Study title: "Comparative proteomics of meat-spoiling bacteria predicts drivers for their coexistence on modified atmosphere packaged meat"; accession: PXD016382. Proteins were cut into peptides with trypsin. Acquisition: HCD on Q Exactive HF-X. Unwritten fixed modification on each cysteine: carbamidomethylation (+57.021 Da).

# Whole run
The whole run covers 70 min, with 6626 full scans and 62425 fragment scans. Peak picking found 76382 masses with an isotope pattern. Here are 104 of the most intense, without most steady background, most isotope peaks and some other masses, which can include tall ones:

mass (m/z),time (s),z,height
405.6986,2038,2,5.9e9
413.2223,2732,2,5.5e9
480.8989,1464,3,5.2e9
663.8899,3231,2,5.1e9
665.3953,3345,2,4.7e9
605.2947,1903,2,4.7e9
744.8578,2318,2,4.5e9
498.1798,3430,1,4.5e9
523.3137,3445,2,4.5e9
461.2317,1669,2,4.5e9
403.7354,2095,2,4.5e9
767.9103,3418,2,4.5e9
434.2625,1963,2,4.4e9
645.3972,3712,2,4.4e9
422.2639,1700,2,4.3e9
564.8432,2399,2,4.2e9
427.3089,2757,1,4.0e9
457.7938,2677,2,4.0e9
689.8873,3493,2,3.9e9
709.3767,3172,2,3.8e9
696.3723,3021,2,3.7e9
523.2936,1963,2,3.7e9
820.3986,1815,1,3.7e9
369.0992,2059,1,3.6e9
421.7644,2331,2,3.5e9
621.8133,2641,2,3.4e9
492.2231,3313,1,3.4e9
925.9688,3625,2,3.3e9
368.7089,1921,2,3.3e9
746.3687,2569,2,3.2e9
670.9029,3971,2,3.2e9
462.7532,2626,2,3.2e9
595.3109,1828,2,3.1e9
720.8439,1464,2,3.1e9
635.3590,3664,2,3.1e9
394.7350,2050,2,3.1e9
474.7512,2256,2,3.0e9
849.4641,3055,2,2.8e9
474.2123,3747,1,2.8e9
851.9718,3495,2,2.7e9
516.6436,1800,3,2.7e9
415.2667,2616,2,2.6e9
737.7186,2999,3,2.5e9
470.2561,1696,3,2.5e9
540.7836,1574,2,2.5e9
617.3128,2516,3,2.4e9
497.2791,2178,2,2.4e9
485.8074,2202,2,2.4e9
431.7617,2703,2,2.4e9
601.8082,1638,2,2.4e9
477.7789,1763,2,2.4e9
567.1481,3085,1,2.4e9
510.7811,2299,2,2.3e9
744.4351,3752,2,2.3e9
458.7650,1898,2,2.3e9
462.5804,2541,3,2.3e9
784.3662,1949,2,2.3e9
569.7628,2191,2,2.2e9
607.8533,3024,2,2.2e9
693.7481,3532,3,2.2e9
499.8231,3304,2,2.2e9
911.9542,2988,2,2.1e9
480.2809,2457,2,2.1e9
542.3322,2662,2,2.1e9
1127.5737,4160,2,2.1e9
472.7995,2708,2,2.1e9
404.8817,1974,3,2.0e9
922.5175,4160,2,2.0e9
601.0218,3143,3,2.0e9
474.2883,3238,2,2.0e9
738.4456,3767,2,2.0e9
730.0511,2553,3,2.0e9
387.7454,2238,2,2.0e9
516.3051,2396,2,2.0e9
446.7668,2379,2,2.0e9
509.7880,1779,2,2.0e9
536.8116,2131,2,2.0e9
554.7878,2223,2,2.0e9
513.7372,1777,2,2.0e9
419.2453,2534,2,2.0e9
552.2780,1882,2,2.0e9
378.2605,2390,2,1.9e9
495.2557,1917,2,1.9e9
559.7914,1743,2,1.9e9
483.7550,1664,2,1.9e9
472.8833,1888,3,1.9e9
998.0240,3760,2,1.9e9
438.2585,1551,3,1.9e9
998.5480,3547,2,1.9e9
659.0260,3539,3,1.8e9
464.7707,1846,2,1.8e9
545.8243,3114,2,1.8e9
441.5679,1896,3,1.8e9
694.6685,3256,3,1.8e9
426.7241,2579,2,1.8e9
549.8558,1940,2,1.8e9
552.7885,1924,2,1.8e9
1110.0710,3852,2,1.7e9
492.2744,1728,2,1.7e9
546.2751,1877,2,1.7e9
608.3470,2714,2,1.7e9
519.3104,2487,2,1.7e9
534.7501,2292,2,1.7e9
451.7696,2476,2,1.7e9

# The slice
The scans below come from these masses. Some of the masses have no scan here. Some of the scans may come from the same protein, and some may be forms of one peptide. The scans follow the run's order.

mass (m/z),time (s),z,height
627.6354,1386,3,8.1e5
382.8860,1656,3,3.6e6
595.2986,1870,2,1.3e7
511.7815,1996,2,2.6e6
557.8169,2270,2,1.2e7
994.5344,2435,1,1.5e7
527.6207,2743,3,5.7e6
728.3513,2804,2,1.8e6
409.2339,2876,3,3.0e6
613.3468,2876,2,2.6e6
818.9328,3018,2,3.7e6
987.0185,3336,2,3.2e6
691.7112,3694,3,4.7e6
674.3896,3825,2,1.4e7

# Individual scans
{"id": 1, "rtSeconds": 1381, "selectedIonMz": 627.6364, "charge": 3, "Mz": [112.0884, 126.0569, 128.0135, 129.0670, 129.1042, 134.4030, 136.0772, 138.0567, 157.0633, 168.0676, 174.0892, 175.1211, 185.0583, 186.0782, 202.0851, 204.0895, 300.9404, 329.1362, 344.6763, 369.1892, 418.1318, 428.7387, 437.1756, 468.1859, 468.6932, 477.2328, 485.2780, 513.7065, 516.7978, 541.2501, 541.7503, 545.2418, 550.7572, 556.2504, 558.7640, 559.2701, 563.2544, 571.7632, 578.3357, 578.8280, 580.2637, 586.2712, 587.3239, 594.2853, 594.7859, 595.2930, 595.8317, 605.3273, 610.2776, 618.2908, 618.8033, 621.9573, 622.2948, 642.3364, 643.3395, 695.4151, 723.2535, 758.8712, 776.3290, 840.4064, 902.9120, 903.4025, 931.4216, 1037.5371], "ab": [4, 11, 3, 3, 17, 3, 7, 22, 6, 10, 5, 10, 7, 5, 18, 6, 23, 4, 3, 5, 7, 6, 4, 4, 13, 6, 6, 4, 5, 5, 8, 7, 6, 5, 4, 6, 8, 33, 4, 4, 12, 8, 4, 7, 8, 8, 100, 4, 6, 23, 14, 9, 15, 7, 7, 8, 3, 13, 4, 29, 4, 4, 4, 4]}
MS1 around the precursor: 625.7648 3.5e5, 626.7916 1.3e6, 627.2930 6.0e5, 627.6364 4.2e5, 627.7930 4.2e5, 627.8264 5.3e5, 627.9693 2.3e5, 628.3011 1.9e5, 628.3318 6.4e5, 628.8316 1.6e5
Annotated peaks: none made
Plausible peptides: unknown

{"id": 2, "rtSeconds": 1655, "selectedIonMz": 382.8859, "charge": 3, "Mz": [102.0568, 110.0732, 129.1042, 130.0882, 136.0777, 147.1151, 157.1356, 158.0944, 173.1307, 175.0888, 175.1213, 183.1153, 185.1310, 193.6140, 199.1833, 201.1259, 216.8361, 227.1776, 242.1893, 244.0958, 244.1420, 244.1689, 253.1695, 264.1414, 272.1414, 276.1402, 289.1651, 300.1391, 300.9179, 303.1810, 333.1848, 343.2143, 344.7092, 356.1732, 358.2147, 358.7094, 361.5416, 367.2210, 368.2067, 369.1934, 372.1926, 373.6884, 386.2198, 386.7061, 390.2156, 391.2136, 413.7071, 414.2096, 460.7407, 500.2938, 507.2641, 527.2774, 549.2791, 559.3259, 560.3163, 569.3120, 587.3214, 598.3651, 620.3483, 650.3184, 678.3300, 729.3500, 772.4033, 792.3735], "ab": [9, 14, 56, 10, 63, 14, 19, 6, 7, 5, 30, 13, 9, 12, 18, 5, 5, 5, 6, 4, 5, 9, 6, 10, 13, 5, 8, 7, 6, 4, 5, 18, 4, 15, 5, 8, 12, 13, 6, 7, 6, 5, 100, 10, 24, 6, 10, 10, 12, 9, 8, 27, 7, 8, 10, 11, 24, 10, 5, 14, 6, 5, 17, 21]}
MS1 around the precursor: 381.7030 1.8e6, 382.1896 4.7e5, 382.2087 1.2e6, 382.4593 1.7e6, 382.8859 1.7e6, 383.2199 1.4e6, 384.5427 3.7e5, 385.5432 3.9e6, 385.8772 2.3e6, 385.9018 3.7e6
Annotated peaks: 175.1213 [y1 +R], 289.1651 [y2 +N], 386.2198 [y3 +P], 193.6140 [y3^2+], 549.2791 [y4 +Y], 678.3300 [y5 +E], 792.3735 [y6 +N], 460.7407 [y7^2+ +K], 227.1776 [b2 +LL], 598.3651 [b5 +KNE], 158.0944 [y1-NH3], 272.1414 [y2-NH3], 368.2067 [y3-H2O], 369.1934 [y3-NH3], 199.1833 [a2], 372.1926 [int. KNE], 102.0568 [immonium E], 136.0777 [immonium Y]
Plausible peptides:
1. LLKNEYPNR 0.99

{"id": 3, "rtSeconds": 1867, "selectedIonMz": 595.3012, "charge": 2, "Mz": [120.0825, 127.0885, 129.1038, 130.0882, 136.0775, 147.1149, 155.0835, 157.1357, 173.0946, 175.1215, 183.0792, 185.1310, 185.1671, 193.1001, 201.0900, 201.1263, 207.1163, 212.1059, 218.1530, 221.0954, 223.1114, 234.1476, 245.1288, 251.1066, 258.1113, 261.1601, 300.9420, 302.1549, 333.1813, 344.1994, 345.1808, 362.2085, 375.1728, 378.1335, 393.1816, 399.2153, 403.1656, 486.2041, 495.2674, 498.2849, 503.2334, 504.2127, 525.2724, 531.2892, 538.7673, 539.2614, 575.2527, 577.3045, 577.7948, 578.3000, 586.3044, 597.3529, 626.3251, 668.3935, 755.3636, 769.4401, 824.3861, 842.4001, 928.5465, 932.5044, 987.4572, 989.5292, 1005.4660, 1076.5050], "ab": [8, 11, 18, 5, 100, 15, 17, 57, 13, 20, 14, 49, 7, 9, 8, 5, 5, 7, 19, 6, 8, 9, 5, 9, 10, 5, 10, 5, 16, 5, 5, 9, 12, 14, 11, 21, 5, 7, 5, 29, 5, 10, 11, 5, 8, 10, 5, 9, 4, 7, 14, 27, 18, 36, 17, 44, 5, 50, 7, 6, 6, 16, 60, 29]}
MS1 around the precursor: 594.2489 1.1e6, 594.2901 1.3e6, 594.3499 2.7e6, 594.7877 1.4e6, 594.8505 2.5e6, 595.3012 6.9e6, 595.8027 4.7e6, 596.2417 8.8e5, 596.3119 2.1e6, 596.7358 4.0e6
Annotated peaks: 147.1149 [y1 +K], 234.1476 [y2 +S], 362.2085 [y3 +Q], 525.2724 [y4 +Y], 626.3251 [y5 +T], 755.3636 [y6 +E], 842.4001 [y7 +S], 1005.4660 [y8 +Y], 503.2334 [y8^2+], 1076.5050 [y9 +A], 185.1310 [b2 +IA], 129.1038 [y1-H2O], 130.0882 [y1-NH3], 344.1994 [y3-H2O], 345.1808 [y3-NH3], 824.3861 [y7-H2O], 987.4572 [y8-H2O], 157.1357 [a2], 223.1114 [int. YS-CO], 251.1066 [int. YS], 375.1728 [int. TYQ-H2O], 393.1816 [int. TYQ], 136.0775 [immonium Y]
Plausible peptides:
1. IAYSETYQSK 0.99
Another precursor seems to contribute: EAGYTAVVSHR/2 at m/z 595.31, with 175.1215 [y1], 201.0900 [b2], 258.1113 [b3], 399.2153 [y3], 498.2849 [y4], 597.3529 [y5], 668.3935 [y6], 769.4401 [y7], 932.5044 [y8], 989.5292 [y9]

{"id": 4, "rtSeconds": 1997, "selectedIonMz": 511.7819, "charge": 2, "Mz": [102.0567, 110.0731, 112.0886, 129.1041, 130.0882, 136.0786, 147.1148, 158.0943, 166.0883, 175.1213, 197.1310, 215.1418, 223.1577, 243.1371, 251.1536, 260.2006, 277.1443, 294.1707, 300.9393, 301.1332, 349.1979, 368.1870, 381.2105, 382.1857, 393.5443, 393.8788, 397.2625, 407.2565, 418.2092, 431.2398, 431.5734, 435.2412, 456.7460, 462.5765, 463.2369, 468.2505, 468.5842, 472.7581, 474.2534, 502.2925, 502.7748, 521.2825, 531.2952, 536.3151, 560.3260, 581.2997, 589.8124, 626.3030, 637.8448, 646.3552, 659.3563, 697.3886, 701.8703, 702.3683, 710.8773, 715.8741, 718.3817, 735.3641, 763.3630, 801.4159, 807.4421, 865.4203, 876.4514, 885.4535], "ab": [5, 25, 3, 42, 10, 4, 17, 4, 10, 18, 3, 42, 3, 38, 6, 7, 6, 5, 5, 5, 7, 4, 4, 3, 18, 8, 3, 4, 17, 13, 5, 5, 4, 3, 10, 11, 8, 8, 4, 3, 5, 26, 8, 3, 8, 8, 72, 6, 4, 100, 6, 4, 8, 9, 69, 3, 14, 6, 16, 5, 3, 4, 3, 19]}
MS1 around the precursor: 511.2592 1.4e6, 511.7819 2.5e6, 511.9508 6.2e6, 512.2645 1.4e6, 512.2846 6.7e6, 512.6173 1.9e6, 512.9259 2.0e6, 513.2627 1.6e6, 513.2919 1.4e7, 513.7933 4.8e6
Annotated peaks: 147.1148 [y1 +K], 260.2006 [y2 +I], 397.2625 [y3 +H], 560.3260 [y4 +Y], 697.3886 [y5 +H], 349.1979 [y5^2+], 463.2369 [b4], 626.3030 [b5 +Y], 763.3630 [b6 +H], 382.1857 [b6^2+], 876.4514 [b7 +I], 129.1041 [y1-H2O], 130.0882 [y1-NH3], 435.2412 [a4], 735.3641 [a6], 502.7748 [p-H2O^2+], 110.0731 [immonium H], 136.0786 [immonium Y]
Plausible peptides:
1. [Gln->pyro-Glu]-QTIHYHIK 0.99
Another precursor seems to contribute: IEIHRPEQLGGER/3 at m/z 511.95, with 175.1213 [y1], 243.1371 [b2], 418.2092 [y4], 531.2952 [y5], 659.3563 [y6], 885.4535 [y8]

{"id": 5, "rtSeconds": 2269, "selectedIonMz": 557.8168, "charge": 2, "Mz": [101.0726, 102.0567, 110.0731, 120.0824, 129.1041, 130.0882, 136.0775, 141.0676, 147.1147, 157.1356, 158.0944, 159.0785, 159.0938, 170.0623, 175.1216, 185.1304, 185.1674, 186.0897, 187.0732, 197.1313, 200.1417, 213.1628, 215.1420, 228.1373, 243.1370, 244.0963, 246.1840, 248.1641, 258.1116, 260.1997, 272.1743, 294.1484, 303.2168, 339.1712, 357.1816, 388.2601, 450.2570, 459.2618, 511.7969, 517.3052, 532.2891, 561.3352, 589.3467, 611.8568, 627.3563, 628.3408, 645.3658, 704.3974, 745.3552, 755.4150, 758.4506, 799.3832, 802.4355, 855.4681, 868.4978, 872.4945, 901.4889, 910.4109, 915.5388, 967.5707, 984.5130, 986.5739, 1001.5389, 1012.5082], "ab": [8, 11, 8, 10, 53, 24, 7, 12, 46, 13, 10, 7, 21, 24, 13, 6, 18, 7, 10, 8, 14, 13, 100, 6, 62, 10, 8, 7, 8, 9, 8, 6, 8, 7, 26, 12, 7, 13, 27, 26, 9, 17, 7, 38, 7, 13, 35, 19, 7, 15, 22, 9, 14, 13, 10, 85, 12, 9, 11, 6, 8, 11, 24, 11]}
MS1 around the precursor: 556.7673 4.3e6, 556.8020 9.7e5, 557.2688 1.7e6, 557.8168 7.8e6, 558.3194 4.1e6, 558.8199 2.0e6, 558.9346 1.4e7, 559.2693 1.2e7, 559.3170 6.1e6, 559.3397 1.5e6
Annotated peaks: 147.1147 [y1 +K], 260.1997 [y2 +I], 388.2601 [y3 +Q], 517.3052 [y4 +E], 645.3658 [y5 +Q], 758.4506 [y6 +L], 872.4945 [y7 +N], 1001.5389 [y8 +E], 243.1370 [b2 +LE], 357.1816 [b3 +N], 129.1041 [y1-H2O], 130.0882 [y1-NH3], 627.3563 [y5-H2O], 628.3408 [y5-NH3], 855.4681 [y7-NH3], 984.5130 [y8-NH3], 339.1712 [b3-H2O], 215.1420 [a2], 200.1417 [int. NL-CO], 228.1373 [int. NL], 244.0963 [int. EN], 258.1116 [int. QE], 101.0726 [immonium Q], 102.0567 [immonium E]
Plausible peptides:
1. LENLQEQIK 0.99

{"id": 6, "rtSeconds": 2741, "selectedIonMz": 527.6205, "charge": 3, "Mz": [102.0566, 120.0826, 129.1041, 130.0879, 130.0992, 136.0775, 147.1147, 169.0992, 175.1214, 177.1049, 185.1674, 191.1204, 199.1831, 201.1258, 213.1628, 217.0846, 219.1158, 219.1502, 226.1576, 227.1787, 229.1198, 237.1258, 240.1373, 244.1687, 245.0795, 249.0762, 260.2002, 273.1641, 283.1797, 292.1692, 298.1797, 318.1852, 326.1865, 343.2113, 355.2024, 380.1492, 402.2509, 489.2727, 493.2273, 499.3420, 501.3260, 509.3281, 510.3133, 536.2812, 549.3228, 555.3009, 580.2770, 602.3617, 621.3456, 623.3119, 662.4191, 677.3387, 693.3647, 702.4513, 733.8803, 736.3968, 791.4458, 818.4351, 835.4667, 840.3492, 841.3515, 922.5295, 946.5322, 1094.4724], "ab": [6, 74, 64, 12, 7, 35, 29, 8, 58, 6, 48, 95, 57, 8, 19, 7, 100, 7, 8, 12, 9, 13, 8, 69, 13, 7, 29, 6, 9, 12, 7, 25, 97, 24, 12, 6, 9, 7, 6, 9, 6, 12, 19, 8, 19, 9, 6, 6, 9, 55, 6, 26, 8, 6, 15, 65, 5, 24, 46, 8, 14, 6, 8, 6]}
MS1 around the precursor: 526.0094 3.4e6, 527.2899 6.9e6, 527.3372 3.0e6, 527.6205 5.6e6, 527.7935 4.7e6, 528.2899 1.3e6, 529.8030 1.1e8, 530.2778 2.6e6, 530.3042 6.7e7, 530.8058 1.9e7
Annotated peaks: 147.1147 [y1 +K], 260.2002 [y2 +L], 489.2727 [y4 +ND], 602.3617 [y5 +I], 818.4351 [y7 +SE], 946.5322 [y8 +K], 555.3009 [y9^2+ +Y], 677.3387 [y11^2+ +DE], 733.8803 [y12^2+ +L], 227.1787 [b2 +LL], 129.1041 [y1-H2O], 130.0879 [y1-NH3], 199.1831 [a2], 102.0566 [immonium E], 136.0775 [immonium Y]
Plausible peptides:
1. LLDEYKSEINDLK via the M+1 peak 0.99

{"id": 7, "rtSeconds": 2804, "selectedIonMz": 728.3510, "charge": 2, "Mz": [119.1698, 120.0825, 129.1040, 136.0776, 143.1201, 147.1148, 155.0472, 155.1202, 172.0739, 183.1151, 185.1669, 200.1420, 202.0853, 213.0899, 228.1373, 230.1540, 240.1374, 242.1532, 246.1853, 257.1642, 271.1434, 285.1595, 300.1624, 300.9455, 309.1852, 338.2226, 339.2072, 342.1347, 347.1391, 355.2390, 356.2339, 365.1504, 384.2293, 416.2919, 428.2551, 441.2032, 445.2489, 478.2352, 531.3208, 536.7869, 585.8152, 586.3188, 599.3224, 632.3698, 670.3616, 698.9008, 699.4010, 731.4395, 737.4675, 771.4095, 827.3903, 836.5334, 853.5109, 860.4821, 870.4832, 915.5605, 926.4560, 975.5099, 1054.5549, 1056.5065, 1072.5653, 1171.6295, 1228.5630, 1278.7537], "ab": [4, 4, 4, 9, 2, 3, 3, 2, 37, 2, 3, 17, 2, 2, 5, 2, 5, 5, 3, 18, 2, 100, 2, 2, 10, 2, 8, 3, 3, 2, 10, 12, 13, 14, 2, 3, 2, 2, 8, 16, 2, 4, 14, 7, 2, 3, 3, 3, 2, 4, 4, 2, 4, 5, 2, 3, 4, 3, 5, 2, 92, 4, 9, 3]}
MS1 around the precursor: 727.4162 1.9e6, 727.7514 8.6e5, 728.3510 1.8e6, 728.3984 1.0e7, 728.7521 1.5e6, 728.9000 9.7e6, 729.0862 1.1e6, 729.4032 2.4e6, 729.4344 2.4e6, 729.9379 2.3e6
Annotated peaks: 147.1148 [y1 +K], 1056.5065 [y8], 1228.5630 [y10 +GD], 228.1373 [b2 +NI], 285.1595 [b3 +G], 129.1040 [y1-H2O], 200.1420 [a2], 257.1642 [a3], 120.0825 [immonium F], 136.0776 [immonium Y]
Plausible peptides:
1. NIGDFNENYLEK 0.90
Another precursor seems to contribute: NSYIPTTKPIVVVTAPGPGSGK/3 at m/z 728.42, with 202.0853 [b2], 365.1504 [b3], 445.2489 [y5], 478.2352 [b4], 599.3224 [y7], 670.3616 [y8], 771.4095 [y9], 870.4832 [y10], 1278.7537 [y14]

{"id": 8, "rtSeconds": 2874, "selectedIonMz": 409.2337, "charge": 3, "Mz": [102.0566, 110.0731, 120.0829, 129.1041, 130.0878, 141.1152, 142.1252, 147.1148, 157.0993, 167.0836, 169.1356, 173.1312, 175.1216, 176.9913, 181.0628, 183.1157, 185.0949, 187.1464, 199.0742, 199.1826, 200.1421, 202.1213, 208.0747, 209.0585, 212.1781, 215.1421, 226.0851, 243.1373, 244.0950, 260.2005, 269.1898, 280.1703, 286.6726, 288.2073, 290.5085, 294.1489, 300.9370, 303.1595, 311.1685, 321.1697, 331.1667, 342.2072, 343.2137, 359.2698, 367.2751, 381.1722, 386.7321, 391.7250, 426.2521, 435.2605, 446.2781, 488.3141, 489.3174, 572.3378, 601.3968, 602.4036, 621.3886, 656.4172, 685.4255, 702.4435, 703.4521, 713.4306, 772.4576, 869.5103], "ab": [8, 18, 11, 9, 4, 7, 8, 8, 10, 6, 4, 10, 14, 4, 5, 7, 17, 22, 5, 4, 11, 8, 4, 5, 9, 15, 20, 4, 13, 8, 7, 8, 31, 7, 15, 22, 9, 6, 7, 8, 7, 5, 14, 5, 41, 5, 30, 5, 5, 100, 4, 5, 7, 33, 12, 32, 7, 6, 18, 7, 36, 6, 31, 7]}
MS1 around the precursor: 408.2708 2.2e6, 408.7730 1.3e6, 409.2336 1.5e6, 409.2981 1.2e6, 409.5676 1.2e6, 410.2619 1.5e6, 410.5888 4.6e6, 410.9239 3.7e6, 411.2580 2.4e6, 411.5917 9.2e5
Annotated peaks: 175.1216 [y1 +R], 288.2073 [y2 +I], 572.3378 [y4 +HF], 286.6726 [y4^2+], 685.4255 [y5 +L], 343.2137 [y5^2+], 772.4576 [y6 +S], 386.7321 [y6^2+], 869.5103 [y7 +P], 435.2605 [y7^2+], 290.5085 [y7^3+], 244.0950 [b2 +EN], 426.2521 [y7-H2O^2+], 226.0851 [b2-H2O], 102.0566 [a1], 157.0993 [int. PS-CO], 167.0836 [int. PS-H2O], 185.0949 [int. PS], 110.0731 [immonium H], 120.0829 [immonium F]
Plausible peptides:
1. ENIPSLHFIR 0.99

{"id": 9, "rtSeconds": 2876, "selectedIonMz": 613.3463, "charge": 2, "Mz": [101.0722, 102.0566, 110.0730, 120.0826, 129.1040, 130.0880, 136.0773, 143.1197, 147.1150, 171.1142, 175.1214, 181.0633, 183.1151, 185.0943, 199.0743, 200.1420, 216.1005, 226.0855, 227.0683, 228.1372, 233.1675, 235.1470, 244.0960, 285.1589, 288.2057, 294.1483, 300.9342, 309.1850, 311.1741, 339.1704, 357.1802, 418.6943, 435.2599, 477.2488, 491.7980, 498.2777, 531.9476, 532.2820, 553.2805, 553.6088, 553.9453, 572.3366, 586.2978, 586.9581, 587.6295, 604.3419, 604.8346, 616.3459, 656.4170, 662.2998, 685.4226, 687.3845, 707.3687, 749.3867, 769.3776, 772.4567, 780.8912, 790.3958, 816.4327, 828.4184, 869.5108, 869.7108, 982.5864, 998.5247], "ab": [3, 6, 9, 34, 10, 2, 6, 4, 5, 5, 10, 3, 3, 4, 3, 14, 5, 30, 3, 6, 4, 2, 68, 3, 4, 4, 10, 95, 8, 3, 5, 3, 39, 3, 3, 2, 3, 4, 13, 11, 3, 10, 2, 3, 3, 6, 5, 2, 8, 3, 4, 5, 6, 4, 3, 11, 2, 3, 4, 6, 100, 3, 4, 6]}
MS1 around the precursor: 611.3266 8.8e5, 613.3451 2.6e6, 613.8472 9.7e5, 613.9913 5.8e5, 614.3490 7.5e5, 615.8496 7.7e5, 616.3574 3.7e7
The same neutral mass as scan 8, in a different charge state and at about the same time. The peaks in common include scan 8's b2, y1, y2, y4, y5, y6, y7 and y7^2+.
Annotated peaks: 175.1214 [y1 +R], 288.2057 [y2 +I], 572.3366 [y4 +HF], 685.4226 [y5 +L], 772.4567 [y6 +S], 869.5108 [y7 +P], 435.2599 [y7^2+], 982.5864 [y8 +I], 491.7980 [y8^2+], 244.0960 [b2 +EN], 357.1802 [b3 +I], 226.0855 [b2-H2O], 227.0683 [b2-NH3], 339.1704 [b3-H2O], 102.0566 [a1], 216.1005 [a2], 604.3419 [p-H2O^2+], 604.8346 [p-NH3^2+], 185.0943 [int. PS], 200.1420 [int. NI-CO], 228.1372 [int. NI], 110.0730 [immonium H], 120.0826 [immonium F]
Plausible peptides:
1. ENIPSLHFIR 0.99

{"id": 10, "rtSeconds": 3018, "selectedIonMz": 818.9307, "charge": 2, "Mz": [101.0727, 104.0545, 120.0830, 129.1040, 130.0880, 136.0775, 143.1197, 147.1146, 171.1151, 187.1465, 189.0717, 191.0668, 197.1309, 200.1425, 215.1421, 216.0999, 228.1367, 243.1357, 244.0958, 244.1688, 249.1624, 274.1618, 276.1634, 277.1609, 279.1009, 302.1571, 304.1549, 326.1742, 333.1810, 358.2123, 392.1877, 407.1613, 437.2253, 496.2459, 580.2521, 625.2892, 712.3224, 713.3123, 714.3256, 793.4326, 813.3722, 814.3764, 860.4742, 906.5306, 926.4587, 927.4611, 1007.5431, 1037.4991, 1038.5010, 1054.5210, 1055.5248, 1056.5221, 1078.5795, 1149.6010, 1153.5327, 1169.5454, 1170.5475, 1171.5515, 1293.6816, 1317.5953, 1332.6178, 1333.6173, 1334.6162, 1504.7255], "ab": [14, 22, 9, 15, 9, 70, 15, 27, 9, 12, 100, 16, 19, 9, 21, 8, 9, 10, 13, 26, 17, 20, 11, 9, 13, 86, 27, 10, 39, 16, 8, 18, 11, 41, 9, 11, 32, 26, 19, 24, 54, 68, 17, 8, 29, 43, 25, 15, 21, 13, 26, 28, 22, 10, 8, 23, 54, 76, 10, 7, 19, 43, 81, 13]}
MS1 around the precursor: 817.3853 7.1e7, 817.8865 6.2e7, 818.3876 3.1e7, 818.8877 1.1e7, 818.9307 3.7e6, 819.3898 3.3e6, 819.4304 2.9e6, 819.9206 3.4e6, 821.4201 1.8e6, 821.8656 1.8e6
Annotated peaks: 147.1146 [y1 +K], 244.1688 [y2 +P], 358.2123 [y3 +N], 860.4742 [y7], 1007.5431 [y8 +F], 1078.5795 [y9 +A], 1293.6816 [y11 +SQ], 215.1421 [b2 +IT], 1038.5010 [b9], 129.1040 [y1-H2O], 130.0880 [y1-NH3], 197.1309 [b2-H2O], 326.1742 [b3-H2O], 187.1465 [a2], 101.0727 [immonium Q], 120.0830 [immonium F]
Plausible peptides:
1. ITESQAFFNQINPK 0.99
Another precursor seems to contribute: MGIYDQLTSEYGEK/2 at m/z 817.39, with 189.0717 [b2], 302.1571 [b3], 333.1810 [y3], 496.2459 [y4], 580.2521 [b5], 625.2892 [y5], 712.3224 [y6], 813.3722 [y7], 926.4587 [y8], 1054.5210 [y9], 1169.5454 [y10], 1332.6178 [y11]

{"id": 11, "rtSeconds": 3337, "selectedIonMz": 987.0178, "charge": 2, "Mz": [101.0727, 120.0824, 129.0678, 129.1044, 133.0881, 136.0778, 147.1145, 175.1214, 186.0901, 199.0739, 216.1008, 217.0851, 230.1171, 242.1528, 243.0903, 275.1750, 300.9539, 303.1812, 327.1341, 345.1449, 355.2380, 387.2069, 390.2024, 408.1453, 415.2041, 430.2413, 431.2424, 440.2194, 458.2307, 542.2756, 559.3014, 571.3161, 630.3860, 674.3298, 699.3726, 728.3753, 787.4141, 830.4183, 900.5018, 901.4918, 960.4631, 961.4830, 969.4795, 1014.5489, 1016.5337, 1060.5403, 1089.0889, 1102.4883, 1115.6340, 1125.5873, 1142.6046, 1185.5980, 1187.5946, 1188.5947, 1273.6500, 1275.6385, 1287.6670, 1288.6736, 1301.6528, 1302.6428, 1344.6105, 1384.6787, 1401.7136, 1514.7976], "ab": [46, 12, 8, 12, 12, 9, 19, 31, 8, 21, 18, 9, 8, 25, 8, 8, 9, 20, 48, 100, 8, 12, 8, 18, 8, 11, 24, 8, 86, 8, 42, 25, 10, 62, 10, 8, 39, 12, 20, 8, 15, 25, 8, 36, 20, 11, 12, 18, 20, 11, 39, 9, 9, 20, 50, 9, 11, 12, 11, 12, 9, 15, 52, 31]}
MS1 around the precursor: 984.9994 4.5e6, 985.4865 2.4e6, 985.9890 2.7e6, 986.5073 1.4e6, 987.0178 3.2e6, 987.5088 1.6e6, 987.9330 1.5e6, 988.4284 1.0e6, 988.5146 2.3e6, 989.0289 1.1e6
Annotated peaks: 175.1214 [y1 +R], 303.1812 [y2 +Q], 431.2424 [y3 +Q], 559.3014 [y4 +Q], 674.3298 [y5 +D], 787.4141 [y6 +L], 900.5018 [y7 +L], 1014.5489 [y8 +N], 1142.6046 [y9 +Q], 1273.6500 [y10 +M], 1401.7136 [y11 +Q], 1514.7976 [y12 +L], 217.0851 [b2 +DT], 345.1449 [b3 +Q], 458.2307 [b4 +I], 571.3161 [b5 +L], 699.3726 [b6 +Q], 830.4183 [b7 +M], 1185.5980 [b10 +QNL], 542.2756 [y4-NH3], 1125.5873 [y9-NH3], 1384.6787 [y11-NH3], 199.0739 [b2-H2O], 327.1341 [b3-H2O], 440.2194 [b4-H2O], 230.1171 [int. TQ], 242.1528 [int. QI], 355.2380 [int. QIL], 101.0727 [immonium Q]
Plausible peptides:
1. DTQILQMQNLLDQQQR via the M+1 peak 0.99

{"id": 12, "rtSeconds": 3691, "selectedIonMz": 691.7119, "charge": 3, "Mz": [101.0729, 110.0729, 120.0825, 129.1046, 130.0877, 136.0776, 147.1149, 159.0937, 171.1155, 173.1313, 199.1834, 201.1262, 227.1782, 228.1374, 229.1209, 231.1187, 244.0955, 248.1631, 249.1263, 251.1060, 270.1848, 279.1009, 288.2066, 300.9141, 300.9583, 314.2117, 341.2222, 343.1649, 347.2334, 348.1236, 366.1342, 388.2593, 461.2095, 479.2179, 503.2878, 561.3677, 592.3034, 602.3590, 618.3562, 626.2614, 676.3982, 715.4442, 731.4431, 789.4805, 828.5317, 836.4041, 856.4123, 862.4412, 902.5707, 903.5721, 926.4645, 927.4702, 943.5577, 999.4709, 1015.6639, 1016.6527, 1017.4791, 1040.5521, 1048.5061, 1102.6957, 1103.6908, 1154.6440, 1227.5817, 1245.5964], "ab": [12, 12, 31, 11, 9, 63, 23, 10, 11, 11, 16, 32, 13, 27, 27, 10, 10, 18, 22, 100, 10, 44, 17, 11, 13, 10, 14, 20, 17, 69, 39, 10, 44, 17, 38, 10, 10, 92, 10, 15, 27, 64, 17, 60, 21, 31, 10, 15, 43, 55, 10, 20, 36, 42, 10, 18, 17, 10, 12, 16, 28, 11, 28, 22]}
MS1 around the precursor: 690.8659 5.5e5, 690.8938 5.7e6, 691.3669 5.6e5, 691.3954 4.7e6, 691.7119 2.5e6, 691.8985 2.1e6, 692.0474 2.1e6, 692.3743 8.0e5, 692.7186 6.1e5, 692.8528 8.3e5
Annotated peaks: 147.1149 [y1 +K], 388.2593 [y3 +QI], 503.2878 [y4 +D], 602.3590 [y5 +V], 715.4442 [y6 +L], 828.5317 [y7 +L], 943.5577 [y8 +D], 1017.4791 [b8], 1245.5964 [b10 +ID], 129.1046 [y1-H2O], 130.0877 [y1-NH3], 626.2614 [b5-H2O], 836.4041 [b7-H2O], 999.4709 [b8-H2O], 1227.5817 [b10-H2O], 249.1263 [a2], 343.1649 [int. VDQ], 101.0729 [immonium Q], 110.0729 [immonium H], 120.0825 [immonium F], 136.0776 [immonium Y]
Plausible peptides:
1. EFTEHPLYIDLLVDQIK 0.99
Another precursor seems to contribute: DYSLILDTIVTK/2 at m/z 690.89, with 248.1631 [y2], 279.1009 [b2], 347.2334 [y3], 366.1342 [b3], 479.2179 [b4], 561.3677 [y5], 592.3034 [b5], 676.3982 [y6], 789.4805 [y7], 902.5707 [y8]

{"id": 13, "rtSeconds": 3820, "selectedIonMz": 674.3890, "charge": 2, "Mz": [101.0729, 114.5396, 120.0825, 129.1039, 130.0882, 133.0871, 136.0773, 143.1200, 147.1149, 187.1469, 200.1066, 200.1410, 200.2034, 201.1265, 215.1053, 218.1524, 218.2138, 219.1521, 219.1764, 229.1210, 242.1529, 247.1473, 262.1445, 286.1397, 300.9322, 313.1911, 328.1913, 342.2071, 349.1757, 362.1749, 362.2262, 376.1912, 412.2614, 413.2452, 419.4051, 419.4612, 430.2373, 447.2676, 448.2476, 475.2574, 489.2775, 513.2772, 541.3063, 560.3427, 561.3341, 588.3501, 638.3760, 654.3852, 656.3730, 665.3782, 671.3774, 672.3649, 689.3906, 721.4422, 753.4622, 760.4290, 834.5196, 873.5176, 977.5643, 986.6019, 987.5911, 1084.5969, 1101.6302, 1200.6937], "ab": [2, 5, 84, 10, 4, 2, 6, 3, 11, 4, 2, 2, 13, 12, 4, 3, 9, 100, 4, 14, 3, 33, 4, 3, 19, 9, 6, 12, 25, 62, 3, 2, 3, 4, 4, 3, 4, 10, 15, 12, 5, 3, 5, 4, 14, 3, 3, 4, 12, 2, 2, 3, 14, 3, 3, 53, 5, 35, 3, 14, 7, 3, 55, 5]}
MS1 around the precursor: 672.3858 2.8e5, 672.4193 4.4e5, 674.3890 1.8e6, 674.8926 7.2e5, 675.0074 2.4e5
Annotated peaks: 147.1149 [y1 +K], 262.1445 [y2 +D], 349.1757 [y3 +S], 448.2476 [y4 +V], 561.3341 [y5 +L], 689.3906 [y6 +Q], 760.4290 [y7 +A], 873.5176 [y8 +L], 986.6019 [y9 +L], 1101.6302 [y10 +D], 1200.6937 [y11 +V], 247.1473 [b2 +FV], 362.1749 [b3 +D], 475.2574 [b4 +L], 588.3501 [b5 +L], 129.1039 [y1-H2O], 130.0882 [y1-NH3], 430.2373 [y4-H2O], 671.3774 [y6-H2O], 672.3649 [y6-NH3], 1084.5969 [y10-NH3], 219.1521 [a2], 447.2676 [a4], 665.3782 [p-H2O^2+], 200.1066 [int. AQ], 201.1265 [int. DL-CO], 215.1053 [int. VD], 229.1210 [int. DL], 242.1529 [int. QL], 313.1911 [int. LAQ], 328.1913 [int. VDL], 342.2071 [int. DLL], 412.2614 [int. AQLV], 413.2452 [int. DLLA], 101.0729 [immonium Q], 120.0825 [immonium F]
Plausible peptides:
1. FVDLLAQLVSDK 0.99

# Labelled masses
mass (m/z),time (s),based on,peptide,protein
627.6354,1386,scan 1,unknown,-
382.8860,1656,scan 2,LLKNEYPNR,Helix-turn-helix domain-containing protein (A0AAW9K8K8)
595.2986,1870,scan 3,IAYSETYQSK,hemH
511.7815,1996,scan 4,[Gln->pyro-Glu]-QTIHYHIK,Replication-associated protein (A0A1Z5AZE7)
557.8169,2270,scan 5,LENLQEQIK,Replication-associated protein (A0A1Z5AZE7)
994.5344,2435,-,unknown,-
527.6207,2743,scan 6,LLDEYKSEINDLK via the M+1 peak,Replication-associated protein (A0A1Z5AZE7)
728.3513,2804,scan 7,NIGDFNENYLEK,Helix-turn-helix domain-containing protein (A0AAW9K8K8)
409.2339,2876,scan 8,ENIPSLHFIR,hemH
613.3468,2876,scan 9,ENIPSLHFIR,hemH
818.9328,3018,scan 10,ITESQAFFNQINPK,Helix-turn-helix domain-containing protein (A0AAW9K8K8)
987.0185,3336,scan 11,DTQILQMQNLLDQQQR via the M+1 peak,Replication-associated protein (A0A1Z5AZE7)
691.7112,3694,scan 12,EFTEHPLYIDLLVDQIK,hemH
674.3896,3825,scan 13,FVDLLAQLVSDK,hemH

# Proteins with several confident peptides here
- Scans 2, 7 and 10: 3 peptides of Helix-turn-helix domain-containing protein (RAK27_08080, A0AAW9K8K8). These scans cover residues 18-26 and 230-255 of its 500 residues.
- Scans 3, 8, 9, 12 and 13: 4 peptides of Coproporphyrin III ferrochelatase (hemH, A0AAW9JRX7). These scans cover residues 150-176, 224-233 and 306-317 of its 317 residues.
- Scans 4, 5, 6 and 11: 4 peptides of Replication-associated protein (BN424_pb0010, A0A1Z5AZE7). These scans cover residues 20-27, 156-171, 179-191 and 220-228 of its 248 residues.